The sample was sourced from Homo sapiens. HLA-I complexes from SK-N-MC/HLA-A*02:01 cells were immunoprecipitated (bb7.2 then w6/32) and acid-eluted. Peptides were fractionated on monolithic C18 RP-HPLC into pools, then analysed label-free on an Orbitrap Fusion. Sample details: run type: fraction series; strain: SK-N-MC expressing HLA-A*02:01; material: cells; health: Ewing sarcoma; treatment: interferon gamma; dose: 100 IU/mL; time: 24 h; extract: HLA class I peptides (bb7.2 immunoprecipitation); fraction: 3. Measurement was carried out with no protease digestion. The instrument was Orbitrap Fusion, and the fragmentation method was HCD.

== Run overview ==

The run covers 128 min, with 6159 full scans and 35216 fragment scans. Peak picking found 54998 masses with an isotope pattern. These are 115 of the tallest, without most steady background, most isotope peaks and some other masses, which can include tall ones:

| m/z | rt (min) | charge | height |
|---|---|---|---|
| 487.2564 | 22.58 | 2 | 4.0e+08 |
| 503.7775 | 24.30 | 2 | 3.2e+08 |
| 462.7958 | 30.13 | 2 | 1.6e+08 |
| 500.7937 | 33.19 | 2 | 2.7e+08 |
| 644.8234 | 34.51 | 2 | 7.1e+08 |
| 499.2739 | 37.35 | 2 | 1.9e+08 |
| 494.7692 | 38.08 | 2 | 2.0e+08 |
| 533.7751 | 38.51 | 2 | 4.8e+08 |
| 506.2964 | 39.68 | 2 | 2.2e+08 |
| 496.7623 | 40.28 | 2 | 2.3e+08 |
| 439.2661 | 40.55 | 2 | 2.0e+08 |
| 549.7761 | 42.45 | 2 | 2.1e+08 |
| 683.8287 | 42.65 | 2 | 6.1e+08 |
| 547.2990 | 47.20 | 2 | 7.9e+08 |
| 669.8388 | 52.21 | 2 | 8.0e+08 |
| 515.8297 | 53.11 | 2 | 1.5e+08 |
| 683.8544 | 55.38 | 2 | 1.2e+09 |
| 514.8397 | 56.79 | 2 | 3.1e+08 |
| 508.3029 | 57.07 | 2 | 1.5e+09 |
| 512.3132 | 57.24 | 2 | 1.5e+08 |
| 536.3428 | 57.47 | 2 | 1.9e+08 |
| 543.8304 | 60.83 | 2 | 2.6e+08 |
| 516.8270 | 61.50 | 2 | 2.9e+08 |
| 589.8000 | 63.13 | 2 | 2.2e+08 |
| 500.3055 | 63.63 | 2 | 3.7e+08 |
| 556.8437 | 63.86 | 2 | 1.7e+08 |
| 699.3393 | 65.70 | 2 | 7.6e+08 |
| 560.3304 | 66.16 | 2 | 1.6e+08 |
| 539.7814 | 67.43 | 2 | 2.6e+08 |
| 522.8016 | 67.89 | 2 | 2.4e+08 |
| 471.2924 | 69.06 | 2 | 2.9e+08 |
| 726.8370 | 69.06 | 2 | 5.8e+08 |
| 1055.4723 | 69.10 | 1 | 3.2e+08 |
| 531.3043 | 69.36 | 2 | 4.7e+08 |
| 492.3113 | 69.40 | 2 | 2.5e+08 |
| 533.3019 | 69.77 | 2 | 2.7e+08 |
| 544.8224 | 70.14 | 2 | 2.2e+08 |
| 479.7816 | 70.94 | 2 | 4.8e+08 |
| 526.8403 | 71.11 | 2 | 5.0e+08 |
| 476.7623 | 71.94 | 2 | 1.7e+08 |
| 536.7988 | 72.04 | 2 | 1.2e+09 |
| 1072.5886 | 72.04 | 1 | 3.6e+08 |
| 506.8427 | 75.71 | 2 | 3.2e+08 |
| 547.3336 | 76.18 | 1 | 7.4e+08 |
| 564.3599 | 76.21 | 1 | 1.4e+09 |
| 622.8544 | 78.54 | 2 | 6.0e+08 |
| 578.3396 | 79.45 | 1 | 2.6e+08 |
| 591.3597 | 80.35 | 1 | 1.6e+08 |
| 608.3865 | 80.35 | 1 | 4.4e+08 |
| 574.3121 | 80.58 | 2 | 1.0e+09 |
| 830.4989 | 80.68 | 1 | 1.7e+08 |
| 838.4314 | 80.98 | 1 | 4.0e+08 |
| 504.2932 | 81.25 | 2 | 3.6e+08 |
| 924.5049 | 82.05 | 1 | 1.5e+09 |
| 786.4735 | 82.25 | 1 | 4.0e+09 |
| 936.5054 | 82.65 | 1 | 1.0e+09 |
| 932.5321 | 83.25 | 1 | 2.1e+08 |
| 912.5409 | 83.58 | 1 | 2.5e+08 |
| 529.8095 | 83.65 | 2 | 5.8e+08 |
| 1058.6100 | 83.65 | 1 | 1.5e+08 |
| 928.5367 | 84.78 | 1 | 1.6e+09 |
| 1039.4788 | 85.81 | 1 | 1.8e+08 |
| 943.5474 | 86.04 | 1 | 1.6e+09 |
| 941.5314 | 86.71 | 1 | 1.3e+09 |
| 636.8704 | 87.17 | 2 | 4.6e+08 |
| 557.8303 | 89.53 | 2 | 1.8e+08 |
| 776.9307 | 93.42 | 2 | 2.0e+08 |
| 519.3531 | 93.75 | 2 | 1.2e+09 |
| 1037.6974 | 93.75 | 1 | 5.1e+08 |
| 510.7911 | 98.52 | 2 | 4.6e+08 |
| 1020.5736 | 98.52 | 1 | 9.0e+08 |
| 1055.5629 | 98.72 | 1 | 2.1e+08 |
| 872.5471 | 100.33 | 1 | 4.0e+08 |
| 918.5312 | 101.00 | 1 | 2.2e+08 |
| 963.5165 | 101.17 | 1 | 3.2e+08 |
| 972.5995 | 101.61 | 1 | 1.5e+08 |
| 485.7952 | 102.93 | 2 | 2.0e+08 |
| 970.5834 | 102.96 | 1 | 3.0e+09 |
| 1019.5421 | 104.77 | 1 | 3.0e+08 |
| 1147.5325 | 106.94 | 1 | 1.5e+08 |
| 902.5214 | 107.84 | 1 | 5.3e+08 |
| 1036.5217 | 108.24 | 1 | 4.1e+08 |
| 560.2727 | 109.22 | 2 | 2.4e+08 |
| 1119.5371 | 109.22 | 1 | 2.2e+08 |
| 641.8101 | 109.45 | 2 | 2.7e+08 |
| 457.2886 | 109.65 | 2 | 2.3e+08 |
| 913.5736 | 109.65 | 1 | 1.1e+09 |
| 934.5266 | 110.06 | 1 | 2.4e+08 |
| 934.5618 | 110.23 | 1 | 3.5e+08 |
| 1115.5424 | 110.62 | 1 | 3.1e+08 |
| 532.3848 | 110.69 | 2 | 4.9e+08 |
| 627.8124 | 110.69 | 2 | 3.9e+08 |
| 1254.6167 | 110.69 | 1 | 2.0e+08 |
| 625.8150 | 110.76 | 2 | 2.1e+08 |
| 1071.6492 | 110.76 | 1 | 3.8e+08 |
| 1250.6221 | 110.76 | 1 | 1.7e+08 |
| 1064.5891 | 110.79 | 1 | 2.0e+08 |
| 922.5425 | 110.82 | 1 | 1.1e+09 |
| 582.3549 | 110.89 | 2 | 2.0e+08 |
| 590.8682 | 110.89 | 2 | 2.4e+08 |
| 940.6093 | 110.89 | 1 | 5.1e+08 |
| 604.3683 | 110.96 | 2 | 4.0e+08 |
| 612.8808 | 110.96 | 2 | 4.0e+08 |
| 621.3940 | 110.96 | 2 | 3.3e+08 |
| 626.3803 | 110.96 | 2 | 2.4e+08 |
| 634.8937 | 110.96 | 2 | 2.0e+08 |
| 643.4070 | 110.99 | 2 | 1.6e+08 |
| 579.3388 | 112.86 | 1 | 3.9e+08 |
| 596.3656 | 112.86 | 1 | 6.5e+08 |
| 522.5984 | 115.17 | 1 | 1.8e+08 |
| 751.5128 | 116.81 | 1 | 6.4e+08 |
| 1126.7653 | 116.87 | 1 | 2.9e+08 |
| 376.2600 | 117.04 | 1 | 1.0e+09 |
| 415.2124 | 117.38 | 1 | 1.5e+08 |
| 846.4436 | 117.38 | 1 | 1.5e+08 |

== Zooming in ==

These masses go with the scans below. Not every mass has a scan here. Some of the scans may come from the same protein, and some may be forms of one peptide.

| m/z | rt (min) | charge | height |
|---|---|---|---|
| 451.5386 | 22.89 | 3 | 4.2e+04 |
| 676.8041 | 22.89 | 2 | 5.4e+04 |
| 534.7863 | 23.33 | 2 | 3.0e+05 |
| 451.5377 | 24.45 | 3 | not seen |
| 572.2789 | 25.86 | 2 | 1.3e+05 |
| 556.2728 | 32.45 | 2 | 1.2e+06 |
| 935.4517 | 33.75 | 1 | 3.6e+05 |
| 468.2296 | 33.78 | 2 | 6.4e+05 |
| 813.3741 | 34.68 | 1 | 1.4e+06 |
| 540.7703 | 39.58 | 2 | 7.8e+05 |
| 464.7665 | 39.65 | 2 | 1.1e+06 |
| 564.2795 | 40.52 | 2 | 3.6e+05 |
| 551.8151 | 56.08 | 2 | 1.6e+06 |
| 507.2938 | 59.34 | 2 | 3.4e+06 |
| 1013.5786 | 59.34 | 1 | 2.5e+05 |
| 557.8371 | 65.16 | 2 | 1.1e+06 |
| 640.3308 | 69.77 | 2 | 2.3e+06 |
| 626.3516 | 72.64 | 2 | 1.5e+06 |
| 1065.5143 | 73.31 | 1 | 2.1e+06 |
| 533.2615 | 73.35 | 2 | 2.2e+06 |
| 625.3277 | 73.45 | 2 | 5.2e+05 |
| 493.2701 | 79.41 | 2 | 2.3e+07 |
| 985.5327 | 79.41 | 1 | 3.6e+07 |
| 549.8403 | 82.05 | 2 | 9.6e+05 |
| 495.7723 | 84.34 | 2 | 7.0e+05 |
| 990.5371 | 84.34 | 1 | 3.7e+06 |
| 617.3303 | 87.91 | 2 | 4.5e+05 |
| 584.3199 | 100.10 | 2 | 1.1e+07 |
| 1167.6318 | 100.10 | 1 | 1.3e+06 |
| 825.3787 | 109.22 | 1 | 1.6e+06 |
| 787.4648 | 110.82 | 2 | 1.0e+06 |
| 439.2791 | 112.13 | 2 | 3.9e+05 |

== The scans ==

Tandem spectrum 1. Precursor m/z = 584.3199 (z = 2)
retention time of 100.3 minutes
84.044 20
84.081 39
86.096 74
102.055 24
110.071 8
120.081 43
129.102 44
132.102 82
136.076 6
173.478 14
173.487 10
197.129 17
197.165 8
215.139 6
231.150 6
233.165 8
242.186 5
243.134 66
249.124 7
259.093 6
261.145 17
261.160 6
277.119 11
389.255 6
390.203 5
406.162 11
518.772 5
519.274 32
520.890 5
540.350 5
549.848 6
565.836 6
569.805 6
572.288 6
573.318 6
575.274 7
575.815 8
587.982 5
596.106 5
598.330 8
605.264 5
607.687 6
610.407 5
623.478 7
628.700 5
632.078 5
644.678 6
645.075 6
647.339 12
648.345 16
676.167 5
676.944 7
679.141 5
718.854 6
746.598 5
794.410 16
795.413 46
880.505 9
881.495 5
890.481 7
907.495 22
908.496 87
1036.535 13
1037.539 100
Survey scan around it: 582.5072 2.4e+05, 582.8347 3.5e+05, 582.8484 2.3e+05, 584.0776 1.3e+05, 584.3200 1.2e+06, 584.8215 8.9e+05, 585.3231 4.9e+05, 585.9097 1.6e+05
Candidate peptides:
1) KLFEEFLEL (confidence 0.99)
Protein: Death domain-associated protein 6 (DAXX, Q9UER7)
Explained peaks: 132.102 (y1), 86.096 (imm(L/I)), 243.134 (y2-H2O), 120.081 (imm(F)), 84.081 (imm(K-NH3)), 102.055 (imm(E)), 907.495 (b7), 84.044 (imm(E-H2O)), 261.145 (y2), 794.410 (b6), 1036.535 (b8), 647.339 (b5), 406.162 (FEE internal), 389.255 (b3), 390.203 (LFE internal), 518.772 (b8 2+), 242.186 (b2)

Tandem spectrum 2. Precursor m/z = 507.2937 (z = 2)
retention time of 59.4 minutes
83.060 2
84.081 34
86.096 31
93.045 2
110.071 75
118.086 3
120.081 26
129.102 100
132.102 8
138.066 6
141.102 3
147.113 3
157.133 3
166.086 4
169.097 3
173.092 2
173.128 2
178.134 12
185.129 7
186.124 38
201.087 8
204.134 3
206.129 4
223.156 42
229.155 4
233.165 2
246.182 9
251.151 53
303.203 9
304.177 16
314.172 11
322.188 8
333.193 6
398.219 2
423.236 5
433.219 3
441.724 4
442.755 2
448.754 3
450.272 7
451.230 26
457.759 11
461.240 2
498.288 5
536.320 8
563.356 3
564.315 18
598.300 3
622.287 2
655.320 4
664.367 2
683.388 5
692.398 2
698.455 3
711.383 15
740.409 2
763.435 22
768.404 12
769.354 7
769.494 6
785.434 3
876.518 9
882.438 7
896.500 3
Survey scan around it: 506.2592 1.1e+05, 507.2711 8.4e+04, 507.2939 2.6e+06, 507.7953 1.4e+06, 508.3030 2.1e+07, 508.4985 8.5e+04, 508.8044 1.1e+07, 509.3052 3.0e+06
Candidate peptides:
1) HLAEIFGKV (confidence 0.99)
Protein: Importin-8 (IPO8, O15397)
Explained peaks: 110.071 (imm(H)), 251.151 (b2), 223.156 (a2), 186.124 (GK internal), 84.081 (imm(K-NH3)), 86.096 (imm(L/I)), 120.081 (imm(F)), 451.230 (b4), 763.435 (y7), 564.315 (b5), 304.177 (b3-H2O), 711.383 (b6), 768.404 (b7), 314.172 (LAE internal), 876.518 (y8), 303.203 (y3), 246.182 (y2), 322.188 (b3), 536.320 (a5), 201.087 (AE internal), 185.129 (LA internal), 450.272 (y4), 333.193 (FGK internal), 683.388 (a6), 498.288 (precursor-H2O 2+), 423.236 (a4), 229.155 (y2-NH3), 448.754 (b8 2+), 118.086 (y1), 563.356 (y5), 157.133 (LA-CO internal), 433.219 (b4-H2O), 896.500 (b8), 740.409 (a7), 692.398 (y6), 461.240 (AEIF internal), 173.092 (AE-CO internal)

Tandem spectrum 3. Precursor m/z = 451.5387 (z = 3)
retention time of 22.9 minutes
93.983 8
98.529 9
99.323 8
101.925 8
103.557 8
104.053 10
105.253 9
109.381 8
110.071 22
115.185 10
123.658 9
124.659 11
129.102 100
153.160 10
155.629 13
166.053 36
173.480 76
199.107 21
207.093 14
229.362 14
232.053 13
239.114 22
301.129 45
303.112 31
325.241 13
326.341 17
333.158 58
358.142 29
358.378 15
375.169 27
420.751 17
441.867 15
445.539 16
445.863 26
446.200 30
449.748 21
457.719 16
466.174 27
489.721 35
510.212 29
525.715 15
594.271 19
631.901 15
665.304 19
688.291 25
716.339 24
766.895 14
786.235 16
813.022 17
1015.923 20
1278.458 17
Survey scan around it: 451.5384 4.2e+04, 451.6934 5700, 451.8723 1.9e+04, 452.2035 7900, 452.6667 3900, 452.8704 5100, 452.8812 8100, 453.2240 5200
Candidate peptides:
1) KMDPTDAKYHM(ox) (confidence 0.99)
Protein: Hsp90 co-chaperone Cdc37 (CDC37, Q16543)
Explained peaks: 333.158 (y5 2+), 166.053 (y1), 489.721 (y8 2+), 303.112 (y2), 446.200 (precursor-NH3 3+ iso1), 358.142 (b3-NH3), 466.174 (y3), 375.169 (b3), 445.863 (precursor-NH3 3+), 688.291 (b6), 716.339 (y6-CH4SO), 110.071 (imm(H)), 239.114 (y2-CH4SO), 665.304 (y5), 594.271 (y4), 445.539 (precursor-H2O 3+), 457.719 (y8-CH4SO 2+), 104.053 (imm(M))

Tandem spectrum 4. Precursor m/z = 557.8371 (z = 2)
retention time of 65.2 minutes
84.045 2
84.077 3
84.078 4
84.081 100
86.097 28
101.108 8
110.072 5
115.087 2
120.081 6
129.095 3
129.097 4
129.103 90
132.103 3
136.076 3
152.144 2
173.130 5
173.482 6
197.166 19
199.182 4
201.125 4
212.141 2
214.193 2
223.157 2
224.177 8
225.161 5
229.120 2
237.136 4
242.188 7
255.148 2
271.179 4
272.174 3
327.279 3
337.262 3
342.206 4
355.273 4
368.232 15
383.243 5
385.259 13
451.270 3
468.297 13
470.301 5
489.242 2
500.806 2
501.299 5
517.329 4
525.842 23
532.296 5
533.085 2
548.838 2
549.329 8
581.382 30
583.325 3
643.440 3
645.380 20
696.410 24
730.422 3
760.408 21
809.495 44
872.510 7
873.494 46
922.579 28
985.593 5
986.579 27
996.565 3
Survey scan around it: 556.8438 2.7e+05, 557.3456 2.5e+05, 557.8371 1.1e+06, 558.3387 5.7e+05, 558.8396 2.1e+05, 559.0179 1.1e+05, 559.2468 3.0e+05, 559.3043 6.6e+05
Candidate peptides:
1) KLLDLM(ox)PRL (confidence 0.99)
Protein: Integrator complex subunit 4 (INTS4, Q96HW7)
Explained peaks: 84.081 (imm(K-NH3)), 873.494 (y7), 809.495 (y7-CH4SO), 581.382 (y5-CH4SO), 86.097 (imm(L/I)), 922.579 (y8-CH4SO), 986.579 (y8), 696.410 (y6-CH4SO), 525.842 (precursor-CH4SO 2+), 760.408 (y6), 645.380 (y5), 368.232 (y3-NH3), 468.297 (y4-CH4SO), 385.259 (y3), 101.108 (a1), 224.177 (b2-H2O), 549.329 (precursor-NH3 2+), 242.188 (b2), 225.161 (b2-NH3), 470.301 (b4), 532.296 (y4), 342.206 (LLD internal), 271.179 (y2-NH3), 355.273 (b3), 337.262 (b3-H2O), 730.422 (b6), 327.279 (a3), 132.103 (y1), 214.193 (a2), 548.838 (precursor-H2O 2+), 489.242 (LDLM(ox) internal)

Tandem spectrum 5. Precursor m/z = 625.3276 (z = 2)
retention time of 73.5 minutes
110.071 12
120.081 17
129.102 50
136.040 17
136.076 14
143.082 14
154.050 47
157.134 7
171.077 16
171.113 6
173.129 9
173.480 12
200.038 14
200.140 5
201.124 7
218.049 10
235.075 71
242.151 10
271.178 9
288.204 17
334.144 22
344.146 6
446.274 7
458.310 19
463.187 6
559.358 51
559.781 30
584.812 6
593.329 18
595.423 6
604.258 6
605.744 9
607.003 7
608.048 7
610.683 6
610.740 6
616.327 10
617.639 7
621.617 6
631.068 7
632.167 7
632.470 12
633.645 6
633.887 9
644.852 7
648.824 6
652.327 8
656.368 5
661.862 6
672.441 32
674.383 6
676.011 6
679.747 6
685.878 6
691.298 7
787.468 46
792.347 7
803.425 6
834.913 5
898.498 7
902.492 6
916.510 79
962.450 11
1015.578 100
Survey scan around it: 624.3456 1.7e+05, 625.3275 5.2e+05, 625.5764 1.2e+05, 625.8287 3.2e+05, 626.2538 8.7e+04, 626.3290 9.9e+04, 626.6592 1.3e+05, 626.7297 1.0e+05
Candidate peptides:
1) SM(ox)VEDITGLRL (confidence 0.99)
Protein: Desmoplakin (DSP, P15924)
Explained peaks: 1015.578 (y9), 916.510 (y8), 235.075 (b2), 559.358 (y5), 787.468 (y7), 672.441 (y6), 559.781 (b10 2+), 334.144 (b3), 458.310 (y4), 593.329 (precursor-CH4SO 2+), 288.204 (y2), 171.077 (b2-CH4SO), 962.450 (b9), 616.327 (precursor-H2O 2+), 271.178 (y2-NH3), 792.347 (b7), 691.298 (b6), 898.498 (y8-H2O), 463.187 (b4), 344.146 (VED internal), 171.113 (GL internal)

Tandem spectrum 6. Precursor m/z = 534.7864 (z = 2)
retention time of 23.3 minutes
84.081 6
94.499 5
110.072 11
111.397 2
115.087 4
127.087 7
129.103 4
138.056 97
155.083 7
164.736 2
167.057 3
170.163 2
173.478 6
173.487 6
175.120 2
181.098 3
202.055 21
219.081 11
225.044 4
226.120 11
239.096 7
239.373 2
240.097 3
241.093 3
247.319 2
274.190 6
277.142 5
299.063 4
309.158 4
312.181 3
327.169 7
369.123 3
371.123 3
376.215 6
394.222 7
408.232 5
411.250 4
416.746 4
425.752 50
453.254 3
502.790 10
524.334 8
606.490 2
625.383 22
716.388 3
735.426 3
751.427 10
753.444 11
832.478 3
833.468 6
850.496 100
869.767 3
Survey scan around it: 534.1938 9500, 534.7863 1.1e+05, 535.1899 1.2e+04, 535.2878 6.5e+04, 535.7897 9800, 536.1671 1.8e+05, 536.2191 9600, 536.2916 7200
Candidate peptides:
1) AM(ox)PQTLHRV (confidence 0.99)
Protein: Immunoglobulin superfamily member 3 (IGSF3, O75054)
Explained peaks: 850.496 (y7), 425.752 (y7 2+), 625.383 (y5), 226.120 (PQ internal), 753.444 (y6), 219.081 (b2), 110.072 (imm(H)), 502.790 (precursor-CH4SO 2+), 524.334 (y4), 394.222 (y3-NH3), 327.169 (PQT internal), 155.083 (b2-CH4SO), 274.190 (y2), 833.468 (y7-NH3), 411.250 (y3), 309.158 (PQT-H2O internal), 416.746 (y7-H2O 2+), 735.426 (y6-H2O), 832.478 (y7-H2O)

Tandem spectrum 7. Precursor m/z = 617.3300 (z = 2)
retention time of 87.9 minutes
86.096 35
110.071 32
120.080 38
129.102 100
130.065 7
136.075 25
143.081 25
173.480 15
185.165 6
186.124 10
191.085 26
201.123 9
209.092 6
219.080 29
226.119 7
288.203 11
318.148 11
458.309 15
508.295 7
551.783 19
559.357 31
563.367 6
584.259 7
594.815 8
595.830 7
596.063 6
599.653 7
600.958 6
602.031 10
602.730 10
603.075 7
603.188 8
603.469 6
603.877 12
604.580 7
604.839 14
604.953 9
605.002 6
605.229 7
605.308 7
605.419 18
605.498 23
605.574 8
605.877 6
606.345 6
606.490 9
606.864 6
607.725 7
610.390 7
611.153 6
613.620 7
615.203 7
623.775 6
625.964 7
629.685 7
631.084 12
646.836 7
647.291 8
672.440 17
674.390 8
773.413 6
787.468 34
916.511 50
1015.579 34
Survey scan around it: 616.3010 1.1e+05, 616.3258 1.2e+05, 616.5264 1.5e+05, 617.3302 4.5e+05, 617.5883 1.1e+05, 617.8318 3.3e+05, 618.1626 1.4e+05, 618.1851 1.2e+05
Relative to scan 5, this peptide measures about 16.00 Da lighter. Recurring here: scan 5's y2, y4, y5, y6, y7, y8 and y9. Moved by the same mass, divided by the ion's charge: scan 5's b2 to 219.080, b3 to 318.148, b10 2+ to 551.783.
Candidate peptides:
1) SMVEDITGLRL (confidence 0.99)
Protein: Desmoplakin (DSP, P15924)
Explained peaks: 916.511 (y8), 86.096 (imm(L/I)), 1015.579 (y9), 787.468 (y7), 559.357 (y5), 219.080 (b2), 191.085 (a2), 551.783 (b10 2+), 672.440 (y6), 458.309 (y4), 288.203 (y2), 318.148 (b3), 508.295 (y9 2+)

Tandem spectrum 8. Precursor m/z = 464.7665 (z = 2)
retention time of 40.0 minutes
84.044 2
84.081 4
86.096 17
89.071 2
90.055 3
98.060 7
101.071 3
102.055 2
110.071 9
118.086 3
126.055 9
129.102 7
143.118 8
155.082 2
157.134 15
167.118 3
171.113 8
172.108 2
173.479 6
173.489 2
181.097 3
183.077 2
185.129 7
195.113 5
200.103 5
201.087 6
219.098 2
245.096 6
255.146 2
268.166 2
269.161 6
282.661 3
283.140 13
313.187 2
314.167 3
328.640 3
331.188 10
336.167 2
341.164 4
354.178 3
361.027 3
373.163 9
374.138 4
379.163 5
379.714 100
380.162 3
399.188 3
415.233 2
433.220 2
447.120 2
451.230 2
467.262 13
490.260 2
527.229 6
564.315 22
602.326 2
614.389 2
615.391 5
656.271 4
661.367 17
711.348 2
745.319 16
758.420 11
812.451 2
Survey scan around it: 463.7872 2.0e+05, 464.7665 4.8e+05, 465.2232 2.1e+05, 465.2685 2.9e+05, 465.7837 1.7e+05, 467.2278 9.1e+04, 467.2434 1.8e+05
Candidate peptides:
1) VAPPPPTHL (confidence 0.99)
Protein: E3 ubiquitin-protein ligase Arkadia (RNF111, Q6ZNA4)
Explained peaks: 379.714 (y7 2+), 564.315 (y5), 86.096 (imm(L/I)), 661.367 (y6), 467.262 (y4), 758.420 (y7), 331.188 (y6 2+), 110.071 (imm(H)), 143.118 (a2), 171.113 (b2), 269.161 (y2), 195.113 (PP internal), 282.661 (y5 2+), 167.118 (PP-CO internal), 433.220 (PPTH internal), 415.233 (y8 2+), 268.166 (b3), 336.167 (PTH internal)

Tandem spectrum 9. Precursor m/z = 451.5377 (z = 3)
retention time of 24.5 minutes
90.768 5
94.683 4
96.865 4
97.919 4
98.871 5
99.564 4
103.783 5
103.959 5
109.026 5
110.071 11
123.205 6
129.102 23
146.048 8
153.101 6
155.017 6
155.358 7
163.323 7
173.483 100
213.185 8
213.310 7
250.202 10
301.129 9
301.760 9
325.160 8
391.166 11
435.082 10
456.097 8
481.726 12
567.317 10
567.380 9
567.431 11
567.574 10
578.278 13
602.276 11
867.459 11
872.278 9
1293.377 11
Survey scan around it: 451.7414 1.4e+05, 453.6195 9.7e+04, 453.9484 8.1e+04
Candidate peptides:
1) KM(ox)DPTDAKYHM (confidence 0.90)
Protein: Hsp90 co-chaperone Cdc37 (CDC37, Q16543)
Explained peaks: 578.278 (y4), 481.726 (y8 2+), 602.276 (b10 2+), 110.071 (imm(H)), 391.166 (b3), 325.160 (y5 2+)

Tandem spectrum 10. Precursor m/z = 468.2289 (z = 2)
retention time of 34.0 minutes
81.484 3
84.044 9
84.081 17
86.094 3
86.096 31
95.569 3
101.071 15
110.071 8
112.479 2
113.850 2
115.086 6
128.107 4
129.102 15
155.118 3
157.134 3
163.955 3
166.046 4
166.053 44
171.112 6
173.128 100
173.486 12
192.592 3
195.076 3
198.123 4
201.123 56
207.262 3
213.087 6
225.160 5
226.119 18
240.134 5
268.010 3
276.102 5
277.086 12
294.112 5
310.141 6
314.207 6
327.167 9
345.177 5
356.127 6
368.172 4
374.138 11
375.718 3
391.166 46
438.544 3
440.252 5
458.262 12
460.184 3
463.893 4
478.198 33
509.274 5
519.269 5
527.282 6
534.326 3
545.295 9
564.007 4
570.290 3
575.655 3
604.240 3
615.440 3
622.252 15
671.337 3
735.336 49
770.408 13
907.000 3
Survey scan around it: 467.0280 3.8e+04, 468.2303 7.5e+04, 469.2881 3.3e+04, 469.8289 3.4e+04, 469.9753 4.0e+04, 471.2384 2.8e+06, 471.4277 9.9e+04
Candidate peptides:
1) TVIGSSPQM(ox) (confidence 0.99)
Protein: Host cell factor 1 (HCFC1, P51610)
Explained peaks: 173.128 (a2), 201.123 (b2), 735.336 (y7), 391.166 (y3), 166.053 (y1), 478.198 (y4), 86.096 (imm(L/I)), 226.119 (PQ internal), 622.252 (y6), 101.071 (imm(Q)), 770.408 (b8), 458.262 (b5), 277.086 (y2-NH3), 374.138 (y3-NH3), 545.295 (b6), 327.167 (y3-CH4SO), 84.044 (imm(Q-NH3)), 314.207 (b3), 527.282 (b6-H2O), 171.112 (IG internal), 276.102 (y2-H2O), 345.177 (IGSS internal), 294.112 (y2), 440.252 (b5-H2O), 198.123 (PQ-CO internal), 671.337 (y7-CH4SO), 604.240 (y6-H2O), 460.184 (y4-H2O)

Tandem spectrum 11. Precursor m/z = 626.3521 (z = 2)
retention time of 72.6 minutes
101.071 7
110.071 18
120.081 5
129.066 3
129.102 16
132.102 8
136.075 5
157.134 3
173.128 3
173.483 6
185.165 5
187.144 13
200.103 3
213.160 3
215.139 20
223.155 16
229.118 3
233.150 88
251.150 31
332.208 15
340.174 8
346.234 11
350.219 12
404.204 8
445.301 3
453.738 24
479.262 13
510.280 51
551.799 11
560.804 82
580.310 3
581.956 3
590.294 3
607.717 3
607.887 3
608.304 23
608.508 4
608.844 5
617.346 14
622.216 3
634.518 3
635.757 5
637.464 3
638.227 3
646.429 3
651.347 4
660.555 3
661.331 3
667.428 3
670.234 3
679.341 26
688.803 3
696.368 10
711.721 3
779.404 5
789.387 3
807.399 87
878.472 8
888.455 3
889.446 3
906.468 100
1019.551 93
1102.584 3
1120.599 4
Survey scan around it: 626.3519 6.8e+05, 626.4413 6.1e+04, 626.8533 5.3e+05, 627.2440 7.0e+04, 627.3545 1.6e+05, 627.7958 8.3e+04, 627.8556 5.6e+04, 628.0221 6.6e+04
Candidate peptides:
1) HLVEEAQVITL (confidence 0.99)
Protein: GA-binding protein alpha chain (GABPA, Q06546)
Explained peaks: 906.468 (b8), 1019.551 (b9), 233.150 (y2), 807.399 (b7), 560.804 (b10 2+), 510.280 (b9 2+), 251.150 (b2), 679.341 (b6), 453.738 (b8 2+), 608.304 (b5), 215.139 (y2-H2O), 110.071 (imm(H)), 223.155 (a2), 332.208 (b3-H2O), 617.346 (precursor-H2O 2+), 479.262 (b4), 350.219 (b3), 346.234 (y3), 551.799 (b10-H2O 2+), 132.102 (y1), 878.472 (a8), 404.204 (b7 2+), 340.174 (b6 2+), 101.071 (imm(Q)), 779.404 (a7), 185.165 (LV-CO internal), 651.347 (a6), 1120.599 (b10), 213.160 (LV internal), 229.118 (VE internal), 789.387 (b7-H2O), 200.103 (AQ internal), 661.331 (b6-H2O), 888.455 (b8-H2O), 590.294 (b5-H2O), 445.301 (y4), 580.310 (a5), 1102.584 (b10-H2O), 889.446 (b8-NH3)

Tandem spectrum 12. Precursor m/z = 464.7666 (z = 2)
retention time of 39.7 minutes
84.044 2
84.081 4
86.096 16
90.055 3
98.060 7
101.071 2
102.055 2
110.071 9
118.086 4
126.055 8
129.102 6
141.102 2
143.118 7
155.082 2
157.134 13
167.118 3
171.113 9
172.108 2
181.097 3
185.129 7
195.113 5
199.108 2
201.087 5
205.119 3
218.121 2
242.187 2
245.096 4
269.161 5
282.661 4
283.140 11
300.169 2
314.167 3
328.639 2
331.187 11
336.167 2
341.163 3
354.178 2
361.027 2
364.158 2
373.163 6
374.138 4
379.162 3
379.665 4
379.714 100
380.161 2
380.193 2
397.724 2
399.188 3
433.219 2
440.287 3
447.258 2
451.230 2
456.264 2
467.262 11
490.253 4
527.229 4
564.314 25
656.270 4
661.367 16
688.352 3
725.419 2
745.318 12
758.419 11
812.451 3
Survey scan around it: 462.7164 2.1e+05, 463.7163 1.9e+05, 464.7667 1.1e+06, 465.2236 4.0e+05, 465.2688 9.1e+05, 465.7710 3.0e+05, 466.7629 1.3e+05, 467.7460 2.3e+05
The same precursor as scan 8 and at about the same time. Recurring here: scan 8's y2, y4, y5, y5 2+, y6, y6 2+, y7 and y7 2+.
Candidate peptides:
1) VAPPPPTHL (confidence 0.99)
Protein: E3 ubiquitin-protein ligase Arkadia (RNF111, Q6ZNA4)
Explained peaks: 379.714 (y7 2+), 564.314 (y5), 661.367 (y6), 86.096 (imm(L/I)), 467.262 (y4), 331.187 (y6 2+), 758.419 (y7), 171.113 (b2), 110.071 (imm(H)), 143.118 (a2), 269.161 (y2), 195.113 (PP internal), 282.661 (y5 2+), 181.097 (PT-H2O internal), 167.118 (PP-CO internal), 336.167 (PTH internal), 433.219 (PPTH internal), 199.108 (PT internal)
Probably co-isolated: KLPTPTSSV [z=2] - 118.086 (y1), 205.119 (y2), 242.187 (b2), 440.287 (b4), 490.253 (y5), 688.352 (y7), 725.419 (b7), 812.451 (b8)

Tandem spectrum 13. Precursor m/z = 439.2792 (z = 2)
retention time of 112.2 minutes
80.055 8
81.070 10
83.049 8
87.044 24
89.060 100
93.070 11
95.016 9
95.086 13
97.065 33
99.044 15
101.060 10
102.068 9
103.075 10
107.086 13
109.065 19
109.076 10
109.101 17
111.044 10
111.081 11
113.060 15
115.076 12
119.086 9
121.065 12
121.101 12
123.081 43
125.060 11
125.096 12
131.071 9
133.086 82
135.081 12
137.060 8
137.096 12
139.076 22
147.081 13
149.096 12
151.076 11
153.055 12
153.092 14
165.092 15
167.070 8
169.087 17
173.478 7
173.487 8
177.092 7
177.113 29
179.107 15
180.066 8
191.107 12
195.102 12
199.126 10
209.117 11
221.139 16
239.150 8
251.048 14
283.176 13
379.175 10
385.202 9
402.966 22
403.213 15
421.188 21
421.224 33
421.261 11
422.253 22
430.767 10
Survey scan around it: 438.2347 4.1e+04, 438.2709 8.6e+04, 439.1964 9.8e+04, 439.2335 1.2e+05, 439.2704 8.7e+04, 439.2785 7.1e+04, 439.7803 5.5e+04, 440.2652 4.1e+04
Candidate peptides: none found

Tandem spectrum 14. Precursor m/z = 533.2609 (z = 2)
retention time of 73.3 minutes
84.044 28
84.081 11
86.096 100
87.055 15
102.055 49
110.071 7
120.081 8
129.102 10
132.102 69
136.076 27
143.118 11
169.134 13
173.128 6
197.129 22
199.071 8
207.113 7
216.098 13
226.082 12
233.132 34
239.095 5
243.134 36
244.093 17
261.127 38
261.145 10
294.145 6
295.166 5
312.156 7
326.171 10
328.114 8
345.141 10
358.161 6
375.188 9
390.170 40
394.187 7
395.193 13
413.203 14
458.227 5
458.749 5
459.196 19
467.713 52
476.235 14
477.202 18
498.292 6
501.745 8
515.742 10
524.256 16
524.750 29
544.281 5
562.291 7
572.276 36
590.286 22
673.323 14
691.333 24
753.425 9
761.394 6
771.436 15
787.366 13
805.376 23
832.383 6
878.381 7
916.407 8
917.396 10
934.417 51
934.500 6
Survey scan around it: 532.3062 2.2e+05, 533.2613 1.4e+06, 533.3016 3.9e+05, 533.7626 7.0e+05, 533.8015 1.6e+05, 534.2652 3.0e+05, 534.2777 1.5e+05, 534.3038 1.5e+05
Candidate peptides:
1) M(ox)LESITNEL (confidence 0.99)
Protein: Enhancer of mRNA-decapping protein 3 (EDC3, Q96F86)
Explained peaks: 86.096 (imm(L/I)), 132.102 (y1), 934.417 (b8), 102.055 (imm(E)), 390.170 (b3), 261.127 (b2), 243.134 (y2-H2O), 572.276 (b5-H2O), 233.132 (a2), 524.750 (precursor-NH3 2+), 84.044 (imm(E-H2O)), 691.333 (b6), 805.376 (b7), 590.286 (b5), 197.129 (b2-CH4SO), 459.196 (b4-H2O), 477.202 (b4), 244.093 (NE internal), 524.256 (precursor-H2O 2+), 87.055 (imm(N)), 673.323 (b6-H2O), 476.235 (y4), 413.203 (b4-CH4SO), 216.098 (TN internal), 787.366 (b7-H2O), 226.082 (NE-H2O internal), 326.171 (b3-CH4SO), 917.396 (b8-NH3), 261.145 (y2), 345.141 (TNE internal), 375.188 (y3), 916.407 (b8-H2O), 562.291 (a5), 358.161 (y3-NH3), 458.227 (y4-H2O)

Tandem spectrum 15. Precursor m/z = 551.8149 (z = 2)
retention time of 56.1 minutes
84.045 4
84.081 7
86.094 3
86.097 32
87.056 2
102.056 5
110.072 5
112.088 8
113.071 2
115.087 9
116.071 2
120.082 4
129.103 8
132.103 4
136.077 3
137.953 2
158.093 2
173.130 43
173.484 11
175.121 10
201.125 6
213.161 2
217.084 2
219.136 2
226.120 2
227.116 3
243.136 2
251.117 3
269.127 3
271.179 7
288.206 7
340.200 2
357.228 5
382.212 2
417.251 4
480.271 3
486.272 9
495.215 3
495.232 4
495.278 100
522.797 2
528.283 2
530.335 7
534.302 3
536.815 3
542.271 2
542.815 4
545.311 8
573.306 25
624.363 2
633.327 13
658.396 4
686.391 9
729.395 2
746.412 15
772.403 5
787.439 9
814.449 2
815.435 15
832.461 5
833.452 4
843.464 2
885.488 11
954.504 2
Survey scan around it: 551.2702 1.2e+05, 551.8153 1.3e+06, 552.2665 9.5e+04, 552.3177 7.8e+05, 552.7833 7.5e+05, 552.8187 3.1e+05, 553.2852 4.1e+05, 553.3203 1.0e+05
Candidate peptides:
1) SLRSEIERL (confidence 0.99)
Protein: Desmoplakin (DSP, P15924)
Explained peaks: 173.130 (a2), 86.097 (imm(L/I)), 573.306 (b5), 815.435 (b7), 746.412 (y6), 885.488 (y7-NH3), 686.391 (b6), 787.439 (a7), 486.272 (b8 2+), 112.088 (imm(R-NH3)), 545.311 (a5), 288.206 (y2), 530.335 (y4), 271.179 (y2-NH3), 201.125 (b2), 357.228 (b3), 102.056 (imm(E)), 132.103 (y1), 542.815 (precursor-H2O 2+), 417.251 (y3), 84.045 (imm(E-H2O)), 658.396 (a6), 340.200 (b3-NH3), 954.504 (b8-NH3), 217.084 (SE internal), 528.283 (EIER internal), 243.136 (EI internal)

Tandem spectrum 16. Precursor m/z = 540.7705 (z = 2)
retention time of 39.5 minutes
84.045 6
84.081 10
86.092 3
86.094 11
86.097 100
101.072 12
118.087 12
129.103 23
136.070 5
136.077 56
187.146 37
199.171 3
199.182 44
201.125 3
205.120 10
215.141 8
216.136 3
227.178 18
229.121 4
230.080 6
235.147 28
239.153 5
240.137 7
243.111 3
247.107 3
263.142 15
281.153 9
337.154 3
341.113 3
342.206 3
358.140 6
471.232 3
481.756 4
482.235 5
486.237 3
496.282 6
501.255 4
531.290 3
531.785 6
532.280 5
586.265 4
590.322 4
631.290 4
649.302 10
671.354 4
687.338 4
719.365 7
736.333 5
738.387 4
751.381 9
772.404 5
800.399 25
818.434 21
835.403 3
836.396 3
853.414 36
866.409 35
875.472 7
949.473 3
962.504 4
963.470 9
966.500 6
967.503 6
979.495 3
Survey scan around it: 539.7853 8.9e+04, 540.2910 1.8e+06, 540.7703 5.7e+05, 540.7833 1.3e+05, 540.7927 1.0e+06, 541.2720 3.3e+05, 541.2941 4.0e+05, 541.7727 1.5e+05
Candidate peptides:
1) TLDNRAEYV (confidence 0.99)
Protein: E3 ubiquitin-protein ligase HERC2 (HERC2, O95714)
Explained peaks: 86.097 (imm(L/I)), 136.077 (imm(Y)), 187.146 (a2), 866.409 (y7), 800.399 (b7), 263.142 (y2-H2O), 118.087 (y1), 281.153 (y2), 751.381 (y6), 963.470 (b8), 215.141 (b2), 230.080 (DN internal), 84.045 (imm(E-H2O)), 772.404 (a7), 482.235 (b8 2+), 671.354 (b6), 229.121 (LD internal), 201.125 (LD-CO internal), 471.232 (NRAE internal), 979.495 (y8)
Probably co-isolated: IIDNQKYSV [z=2] - 205.120 (y2), 227.178 (b2), 342.206 (b3), 496.282 (y4), 738.387 (y6), 853.414 (y7), 875.472 (b7), 962.504 (b8), 966.500 (y8)

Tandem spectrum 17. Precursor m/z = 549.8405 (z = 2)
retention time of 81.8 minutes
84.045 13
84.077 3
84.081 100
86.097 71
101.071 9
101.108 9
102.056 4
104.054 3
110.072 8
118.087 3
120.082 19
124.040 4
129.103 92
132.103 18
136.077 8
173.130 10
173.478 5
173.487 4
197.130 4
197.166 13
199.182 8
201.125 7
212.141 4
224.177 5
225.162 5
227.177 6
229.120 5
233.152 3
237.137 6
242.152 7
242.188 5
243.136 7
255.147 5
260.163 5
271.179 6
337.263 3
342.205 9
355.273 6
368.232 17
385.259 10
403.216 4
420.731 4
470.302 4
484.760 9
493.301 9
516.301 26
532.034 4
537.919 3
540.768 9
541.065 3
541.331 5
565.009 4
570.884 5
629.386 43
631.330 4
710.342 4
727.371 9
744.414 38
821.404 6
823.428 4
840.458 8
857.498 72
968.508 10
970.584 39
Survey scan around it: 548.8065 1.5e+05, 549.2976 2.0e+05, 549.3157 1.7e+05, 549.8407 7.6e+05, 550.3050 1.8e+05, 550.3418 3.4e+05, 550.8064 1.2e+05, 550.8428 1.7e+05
Against scan 4, the neutral mass is about 15.99 Da lighter. The peaks in common include that scan's b2, b3, b4, y1 and y3. Shifted by that mass: that scan's y4 to 516.301, y5 to 629.386, y6 to 744.414, y7 to 857.498, y8 to 970.584.
Candidate peptides:
1) KLLDLMPRL (confidence 0.99)
Protein: Integrator complex subunit 4 (INTS4, Q96HW7)
Explained peaks: 84.081 (imm(K-NH3)), 857.498 (y7), 86.097 (imm(L/I)), 629.386 (y5), 970.584 (y8), 744.414 (y6), 516.301 (y4), 132.103 (y1), 368.232 (y3-NH3), 385.259 (y3), 342.205 (LLD internal), 101.108 (a1), 199.182 (LL-CO internal), 201.125 (LD-CO internal), 271.179 (y2-NH3), 227.177 (LL internal), 355.273 (b3), 224.177 (b2-H2O), 541.331 (precursor-NH3 2+), 242.188 (b2), 229.120 (LD internal), 225.162 (b2-NH3), 470.302 (b4), 104.054 (imm(M)), 337.263 (b3-H2O)

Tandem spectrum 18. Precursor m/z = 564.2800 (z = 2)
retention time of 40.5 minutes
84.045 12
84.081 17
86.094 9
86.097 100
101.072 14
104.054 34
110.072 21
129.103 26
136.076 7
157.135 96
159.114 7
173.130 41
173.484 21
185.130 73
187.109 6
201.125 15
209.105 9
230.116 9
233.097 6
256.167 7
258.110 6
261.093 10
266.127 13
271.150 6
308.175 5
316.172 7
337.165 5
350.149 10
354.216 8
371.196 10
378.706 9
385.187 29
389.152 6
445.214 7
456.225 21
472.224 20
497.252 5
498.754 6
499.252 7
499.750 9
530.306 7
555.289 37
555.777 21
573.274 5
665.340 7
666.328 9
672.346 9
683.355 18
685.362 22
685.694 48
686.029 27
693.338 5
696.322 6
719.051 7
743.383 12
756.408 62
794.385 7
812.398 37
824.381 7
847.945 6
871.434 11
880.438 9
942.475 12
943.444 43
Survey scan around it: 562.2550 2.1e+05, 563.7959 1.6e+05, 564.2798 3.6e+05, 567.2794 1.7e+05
Candidate peptides:
1) ALMEQVAHQT (confidence 0.99)
Protein: Hsp90 co-chaperone Cdc37 (CDC37, Q16543)
Explained peaks: 86.097 (imm(L/I)), 157.135 (a2), 185.130 (b2), 943.444 (y8), 812.398 (y7), 555.289 (y5), 104.054 (imm(M)), 385.187 (y3), 555.777 (precursor-NH3 2+), 110.072 (imm(H)), 456.225 (y4), 472.224 (y8 2+), 683.355 (y6), 101.072 (imm(Q)), 266.127 (HQ internal), 84.045 (imm(E-H2O)), 743.383 (b7), 261.093 (ME internal), 672.346 (b6), 880.438 (b8), 666.328 (y6-NH3), 209.105 (AH internal), 230.116 (y2-H2O), 665.340 (y6-H2O), 794.385 (y7-H2O), 316.172 (b3), 445.214 (b4), 389.152 (MEQ internal), 233.097 (ME-CO internal), 258.110 (EQ internal), 573.274 (b5), 308.175 (VAH internal), 337.165 (AHQ internal)
Probably co-isolated: ALADPENRQL [z=2] - 256.167 (b3), 371.196 (b4), 530.306 (y4), 756.408 (y6), 871.434 (y7), 942.475 (y8)

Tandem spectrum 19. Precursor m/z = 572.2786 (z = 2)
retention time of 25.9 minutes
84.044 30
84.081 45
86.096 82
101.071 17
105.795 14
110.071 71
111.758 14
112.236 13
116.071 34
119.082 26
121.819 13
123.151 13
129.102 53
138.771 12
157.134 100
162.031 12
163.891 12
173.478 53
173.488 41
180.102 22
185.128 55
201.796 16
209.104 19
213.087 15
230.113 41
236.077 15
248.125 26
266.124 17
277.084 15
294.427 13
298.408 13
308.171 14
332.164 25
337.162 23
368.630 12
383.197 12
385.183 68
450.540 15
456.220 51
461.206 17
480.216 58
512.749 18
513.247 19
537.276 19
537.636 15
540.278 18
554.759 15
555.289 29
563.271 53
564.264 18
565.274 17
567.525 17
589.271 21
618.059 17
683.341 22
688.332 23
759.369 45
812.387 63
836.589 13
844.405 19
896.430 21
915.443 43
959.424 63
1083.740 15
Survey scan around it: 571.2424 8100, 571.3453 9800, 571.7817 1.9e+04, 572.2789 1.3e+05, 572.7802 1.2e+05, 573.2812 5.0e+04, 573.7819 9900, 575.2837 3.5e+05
Compared with scan 18, this peptide measures about 16.00 Da heavier. Recurring here: that scan's b2, y3, y4, y5, y6 and y7. Shifted by that mass: scan 18's b3 to 332.164, b4 to 461.206, b6 to 688.332, b7 to 759.369, b8 to 896.430.
Candidate peptides:
1) ALM(ox)EQVAHQT (confidence 0.99)
Protein: Hsp90 co-chaperone Cdc37 (CDC37, Q16543)
Explained peaks: 157.134 (a2), 86.096 (imm(L/I)), 110.071 (imm(H)), 385.183 (y3), 812.387 (y7), 959.424 (y8), 480.216 (y8 2+), 185.128 (b2), 563.271 (precursor-H2O 2+), 456.220 (y4), 759.369 (b7), 230.113 (y2-H2O), 84.044 (imm(E-H2O)), 555.289 (y5), 248.125 (y2), 332.164 (b3), 337.162 (AHQ internal), 688.332 (b6), 683.341 (y6), 896.430 (b8), 537.276 (y5-H2O), 209.104 (AH internal), 513.247 (b9 2+ iso1), 540.278 (precursor-CH4SO 2+), 512.749 (b9 2+), 101.071 (imm(Q)), 461.206 (b4), 266.124 (HQ internal), 277.084 (M(ox)E internal), 308.171 (VAH internal)

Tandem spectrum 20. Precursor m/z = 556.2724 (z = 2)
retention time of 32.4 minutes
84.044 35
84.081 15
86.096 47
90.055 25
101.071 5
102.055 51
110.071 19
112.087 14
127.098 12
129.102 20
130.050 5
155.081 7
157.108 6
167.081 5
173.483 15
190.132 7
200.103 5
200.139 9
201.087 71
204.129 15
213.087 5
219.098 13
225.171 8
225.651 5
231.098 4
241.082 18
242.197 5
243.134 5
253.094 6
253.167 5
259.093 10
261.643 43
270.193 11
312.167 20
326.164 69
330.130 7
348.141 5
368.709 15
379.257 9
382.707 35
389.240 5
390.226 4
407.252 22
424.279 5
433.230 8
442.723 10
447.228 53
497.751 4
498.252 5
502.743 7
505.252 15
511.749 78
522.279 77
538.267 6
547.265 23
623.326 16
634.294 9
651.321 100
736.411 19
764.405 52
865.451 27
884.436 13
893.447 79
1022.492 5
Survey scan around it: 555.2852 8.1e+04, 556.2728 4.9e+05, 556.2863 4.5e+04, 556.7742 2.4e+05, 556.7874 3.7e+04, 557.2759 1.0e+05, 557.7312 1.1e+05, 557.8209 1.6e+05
Candidate peptides:
1) RLHDELEEA (confidence 0.99)
Protein: Eukaryotic translation initiation factor 4 gamma 3 (EIF4G3, O43432)
Explained peaks: 651.321 (b5), 893.447 (b7), 511.749 (b8 2+), 522.279 (b4), 201.087 (y2-H2O), 326.164 (b5 2+), 447.228 (b7 2+), 764.405 (b6), 102.055 (imm(E)), 86.096 (imm(L/I)), 261.643 (b4 2+), 84.044 (imm(E-H2O)), 382.707 (b6 2+), 865.451 (a7), 90.055 (y1), 547.265 (precursor-H2O 2+), 407.252 (b3), 736.411 (a6), 110.071 (imm(H)), 241.082 (EE-H2O internal), 623.326 (a5), 505.252 (b4-NH3), 112.087 (imm(R-NH3)), 219.098 (y2), 270.193 (b2), 259.093 (EE internal), 379.257 (a3), 634.294 (b5-NH3), 330.130 (y3-H2O), 502.743 (b8-H2O 2+), 253.094 (HD internal), 242.197 (a2), 253.167 (b2-NH3), 1022.492 (b8), 348.141 (y3), 243.134 (EL internal), 389.240 (b3-H2O), 390.226 (b3-NH3), 231.098 (EE-CO internal)

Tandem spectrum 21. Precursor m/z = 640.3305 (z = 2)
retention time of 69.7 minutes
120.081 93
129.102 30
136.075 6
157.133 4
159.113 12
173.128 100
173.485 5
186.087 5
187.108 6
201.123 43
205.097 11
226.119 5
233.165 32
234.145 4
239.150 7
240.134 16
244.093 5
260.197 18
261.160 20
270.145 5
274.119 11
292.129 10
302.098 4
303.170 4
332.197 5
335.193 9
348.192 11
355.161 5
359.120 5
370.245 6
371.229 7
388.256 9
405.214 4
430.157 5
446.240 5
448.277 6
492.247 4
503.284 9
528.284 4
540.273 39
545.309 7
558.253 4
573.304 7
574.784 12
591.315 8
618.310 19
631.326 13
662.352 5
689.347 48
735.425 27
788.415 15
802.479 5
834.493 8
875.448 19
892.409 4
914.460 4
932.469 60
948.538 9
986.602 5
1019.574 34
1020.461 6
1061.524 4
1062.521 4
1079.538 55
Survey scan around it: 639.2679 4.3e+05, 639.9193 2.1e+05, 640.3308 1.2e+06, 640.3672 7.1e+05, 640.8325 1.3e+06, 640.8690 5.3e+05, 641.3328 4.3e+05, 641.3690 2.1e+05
Candidate peptides:
1) SLFGSVADDQKL (confidence 0.99)
Protein: Histone-binding protein RBBP7 (RBBP7, Q16576) (or a close relative)
Explained peaks: 173.128 (a2), 120.081 (imm(F)), 932.469 (y9), 1079.538 (y10), 689.347 (y6), 201.123 (b2), 540.273 (y10 2+), 618.310 (y5), 875.448 (y8), 260.197 (y2), 788.415 (y7), 631.326 (precursor-H2O 2+), 574.784 (b11 2+), 159.113 (SV-CO internal), 274.119 (FGS-H2O internal), 348.192 (b3), 205.097 (FG internal), 292.129 (FGS internal), 503.284 (y4), 388.256 (y3), 591.315 (b6), 371.229 (y3-NH3), 573.304 (b6-H2O), 1020.461 (b10), 370.245 (y3-H2O), 187.108 (SV internal), 430.157 (ADDQ internal), 359.120 (DDQ internal), 244.093 (DQ internal), 662.352 (b7), 405.214 (b4), 302.098 (ADD internal), 492.247 (b5), 1062.521 (y10-NH3), 1061.524 (y10-H2O), 892.409 (b9), 914.460 (y9-H2O)
Probably co-isolated: FLANVSTVLTSK [z=2] - 234.145 (y2), 261.160 (b2), 332.197 (b3), 335.193 (y3), 446.240 (b4), 448.277 (y4), 545.309 (b5), 735.425 (y7), 834.493 (y8), 948.538 (y9), 1019.574 (y10)

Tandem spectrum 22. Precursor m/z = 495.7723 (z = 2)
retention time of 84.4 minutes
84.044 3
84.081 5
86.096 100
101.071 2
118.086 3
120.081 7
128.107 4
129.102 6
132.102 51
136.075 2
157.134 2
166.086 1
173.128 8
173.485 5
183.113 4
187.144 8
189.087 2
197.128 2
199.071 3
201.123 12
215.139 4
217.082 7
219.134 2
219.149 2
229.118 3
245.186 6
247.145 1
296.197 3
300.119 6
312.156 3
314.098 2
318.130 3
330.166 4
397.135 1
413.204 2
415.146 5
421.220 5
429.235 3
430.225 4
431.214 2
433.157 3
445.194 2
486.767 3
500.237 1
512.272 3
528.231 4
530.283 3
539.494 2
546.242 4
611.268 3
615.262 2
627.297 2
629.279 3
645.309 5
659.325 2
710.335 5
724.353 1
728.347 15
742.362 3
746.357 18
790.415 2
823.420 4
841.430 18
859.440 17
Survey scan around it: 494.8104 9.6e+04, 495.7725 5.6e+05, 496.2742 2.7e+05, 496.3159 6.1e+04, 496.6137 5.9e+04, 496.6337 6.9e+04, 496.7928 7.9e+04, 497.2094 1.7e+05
Candidate peptides:
1) VTIDTDTLL (confidence 0.90)
Protein: Importin-8 (IPO8, O15397)
Explained peaks: 86.096 (imm(L/I)), 132.102 (y1), 746.357 (b7), 841.430 (b8-H2O), 859.440 (b8), 728.347 (b7-H2O), 201.123 (b2), 187.144 (TI-CO internal), 173.128 (a2), 217.082 (DT internal), 245.186 (y2), 300.119 (TDT-H2O internal), 645.309 (b6), 330.166 (TID internal), 215.139 (TI internal), 183.113 (b2-H2O), 429.235 (b4), 199.071 (DT-H2O internal), 530.283 (b5), 312.156 (TID-H2O internal), 296.197 (b3-H2O), 433.157 (DTDT internal), 512.272 (b5-H2O), 229.118 (ID internal), 318.130 (TDT internal), 486.767 (precursor-H2O 2+), 189.087 (DT-CO internal), 445.194 (IDTD internal), 431.214 (TIDT internal), 197.128 (TI-H2O internal), 627.297 (b6-H2O), 790.415 (y7), 659.325 (y6-H2O)

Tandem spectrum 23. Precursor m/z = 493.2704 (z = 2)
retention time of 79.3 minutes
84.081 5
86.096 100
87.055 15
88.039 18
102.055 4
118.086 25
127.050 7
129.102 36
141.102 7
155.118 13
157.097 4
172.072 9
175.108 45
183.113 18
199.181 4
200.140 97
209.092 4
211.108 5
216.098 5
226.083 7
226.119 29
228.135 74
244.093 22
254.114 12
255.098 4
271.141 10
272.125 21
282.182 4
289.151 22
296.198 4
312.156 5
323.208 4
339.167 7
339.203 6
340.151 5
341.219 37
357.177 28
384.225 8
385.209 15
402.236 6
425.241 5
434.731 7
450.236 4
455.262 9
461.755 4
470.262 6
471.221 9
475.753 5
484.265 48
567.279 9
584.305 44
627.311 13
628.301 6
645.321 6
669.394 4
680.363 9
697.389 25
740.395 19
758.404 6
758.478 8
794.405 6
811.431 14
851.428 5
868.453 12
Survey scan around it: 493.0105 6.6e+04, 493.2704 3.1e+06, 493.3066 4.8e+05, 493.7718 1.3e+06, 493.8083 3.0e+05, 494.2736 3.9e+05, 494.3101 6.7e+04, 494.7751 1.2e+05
Candidate peptides:
1) NLINEINGV (confidence 0.99)
Protein: Eukaryotic translation initiation factor 4 gamma 3 (EIF4G3, O43432)
Explained peaks: 86.096 (imm(L/I)), 200.140 (a2), 228.135 (b2), 484.265 (precursor-H2O 2+), 175.108 (y2), 584.305 (b5), 341.219 (b3), 357.177 (INE internal), 118.086 (y1), 697.389 (b6), 289.151 (y3), 244.093 (NE internal), 272.125 (y3-NH3), 740.395 (y7-H2O), 385.209 (y4-NH3), 87.055 (a1), 811.431 (b7), 627.311 (y6-H2O), 868.453 (b8), 271.141 (y3-H2O), 172.072 (NG internal), 680.363 (b6-NH3), 567.279 (b5-NH3), 455.262 (b4), 471.221 (NEIN internal), 384.225 (y4-H2O), 226.083 (NE-H2O internal), 339.167 (INE-H2O internal), 758.404 (y7), 470.262 (LINE internal), 794.405 (b7-NH3), 402.236 (y4), 645.321 (y6), 628.301 (y6-NH3), 216.098 (NE-CO internal), 211.108 (b2-NH3), 851.428 (b8-NH3), 157.097 (y2-H2O), 102.055 (imm(E)), 669.394 (a6), 323.208 (b3-H2O)

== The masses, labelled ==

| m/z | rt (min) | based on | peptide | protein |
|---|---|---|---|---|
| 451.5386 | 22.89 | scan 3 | KMDPTDAKYHM(ox) | CDC37 |
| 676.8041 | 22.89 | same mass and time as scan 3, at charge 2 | KMDPTDAKYHM(ox) | CDC37 |
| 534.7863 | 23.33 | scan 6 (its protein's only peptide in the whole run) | AM(ox)PQTLHRV | IGSF3 (rests on one peptide) |
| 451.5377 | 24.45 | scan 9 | KM(ox)DPTDAKYHM | CDC37 |
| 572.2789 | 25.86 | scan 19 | ALM(ox)EQVAHQT | CDC37 |
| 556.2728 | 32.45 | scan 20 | RLHDELEEA | EIF4G3 |
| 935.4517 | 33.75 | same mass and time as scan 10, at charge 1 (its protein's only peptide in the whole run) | TVIGSSPQM(ox) | HCFC1 (rests on one peptide) |
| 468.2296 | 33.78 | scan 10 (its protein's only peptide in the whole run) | TVIGSSPQM(ox) | HCFC1 (rests on one peptide) |
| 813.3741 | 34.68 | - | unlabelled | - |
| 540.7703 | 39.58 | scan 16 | TLDNRAEYV | HERC2 |
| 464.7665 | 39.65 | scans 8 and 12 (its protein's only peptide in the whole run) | VAPPPPTHL | RNF111 (rests on one peptide) |
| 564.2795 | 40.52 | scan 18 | ALMEQVAHQT | CDC37 |
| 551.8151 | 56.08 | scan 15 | SLRSEIERL | DSP |
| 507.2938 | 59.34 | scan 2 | HLAEIFGKV | IPO8 |
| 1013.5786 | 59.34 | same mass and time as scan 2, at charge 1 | HLAEIFGKV | IPO8 |
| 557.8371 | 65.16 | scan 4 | KLLDLM(ox)PRL | INTS4 |
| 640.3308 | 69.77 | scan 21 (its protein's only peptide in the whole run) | SLFGSVADDQKL | RBBP7 (or a close relative) (rests on one peptide) |
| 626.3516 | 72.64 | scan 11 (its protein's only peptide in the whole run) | HLVEEAQVITL | GABPA (rests on one peptide) |
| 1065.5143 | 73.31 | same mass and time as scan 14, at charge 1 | M(ox)LESITNEL | EDC3 |
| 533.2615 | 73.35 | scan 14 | M(ox)LESITNEL | EDC3 |
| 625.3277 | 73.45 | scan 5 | SM(ox)VEDITGLRL | DSP |
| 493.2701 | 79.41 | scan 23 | NLINEINGV | EIF4G3 |
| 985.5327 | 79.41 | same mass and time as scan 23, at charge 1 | NLINEINGV | EIF4G3 |
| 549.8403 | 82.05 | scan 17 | KLLDLMPRL | INTS4 |
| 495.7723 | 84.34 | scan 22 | VTIDTDTLL | IPO8 |
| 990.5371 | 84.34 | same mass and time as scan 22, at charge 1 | VTIDTDTLL | IPO8 |
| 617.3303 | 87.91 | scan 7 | SMVEDITGLRL | DSP |
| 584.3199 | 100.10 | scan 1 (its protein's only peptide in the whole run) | KLFEEFLEL | DAXX (rests on one peptide) |
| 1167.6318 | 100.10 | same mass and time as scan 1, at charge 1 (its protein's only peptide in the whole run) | KLFEEFLEL | DAXX (rests on one peptide) |
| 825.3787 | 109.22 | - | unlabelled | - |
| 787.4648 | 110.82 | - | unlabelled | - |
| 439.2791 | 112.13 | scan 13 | unlabelled | - |

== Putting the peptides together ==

- Scans 2 and 22: 2 peptides of Importin-8 (IPO8, O15397). These scans cover residues 584-592 and 701-709 of its 1037 residues.
- Scans 3, 9, 18 and 19: 2 peptides of Hsp90 co-chaperone Cdc37 (CDC37, Q16543). These scans cover residues 204-213 and 323-333 of its 378 residues.
- Scans 5, 7 and 15: 2 peptides of Desmoplakin (DSP, P15924). These scans cover residues 1894-1902 and 2792-2802 of its 2871 residues.
- Scans 20 and 23: 2 peptides of Eukaryotic translation initiation factor 4 gamma 3 (EIF4G3, O43432). These scans cover residues 354-362 and 873-881 of its 1585 residues.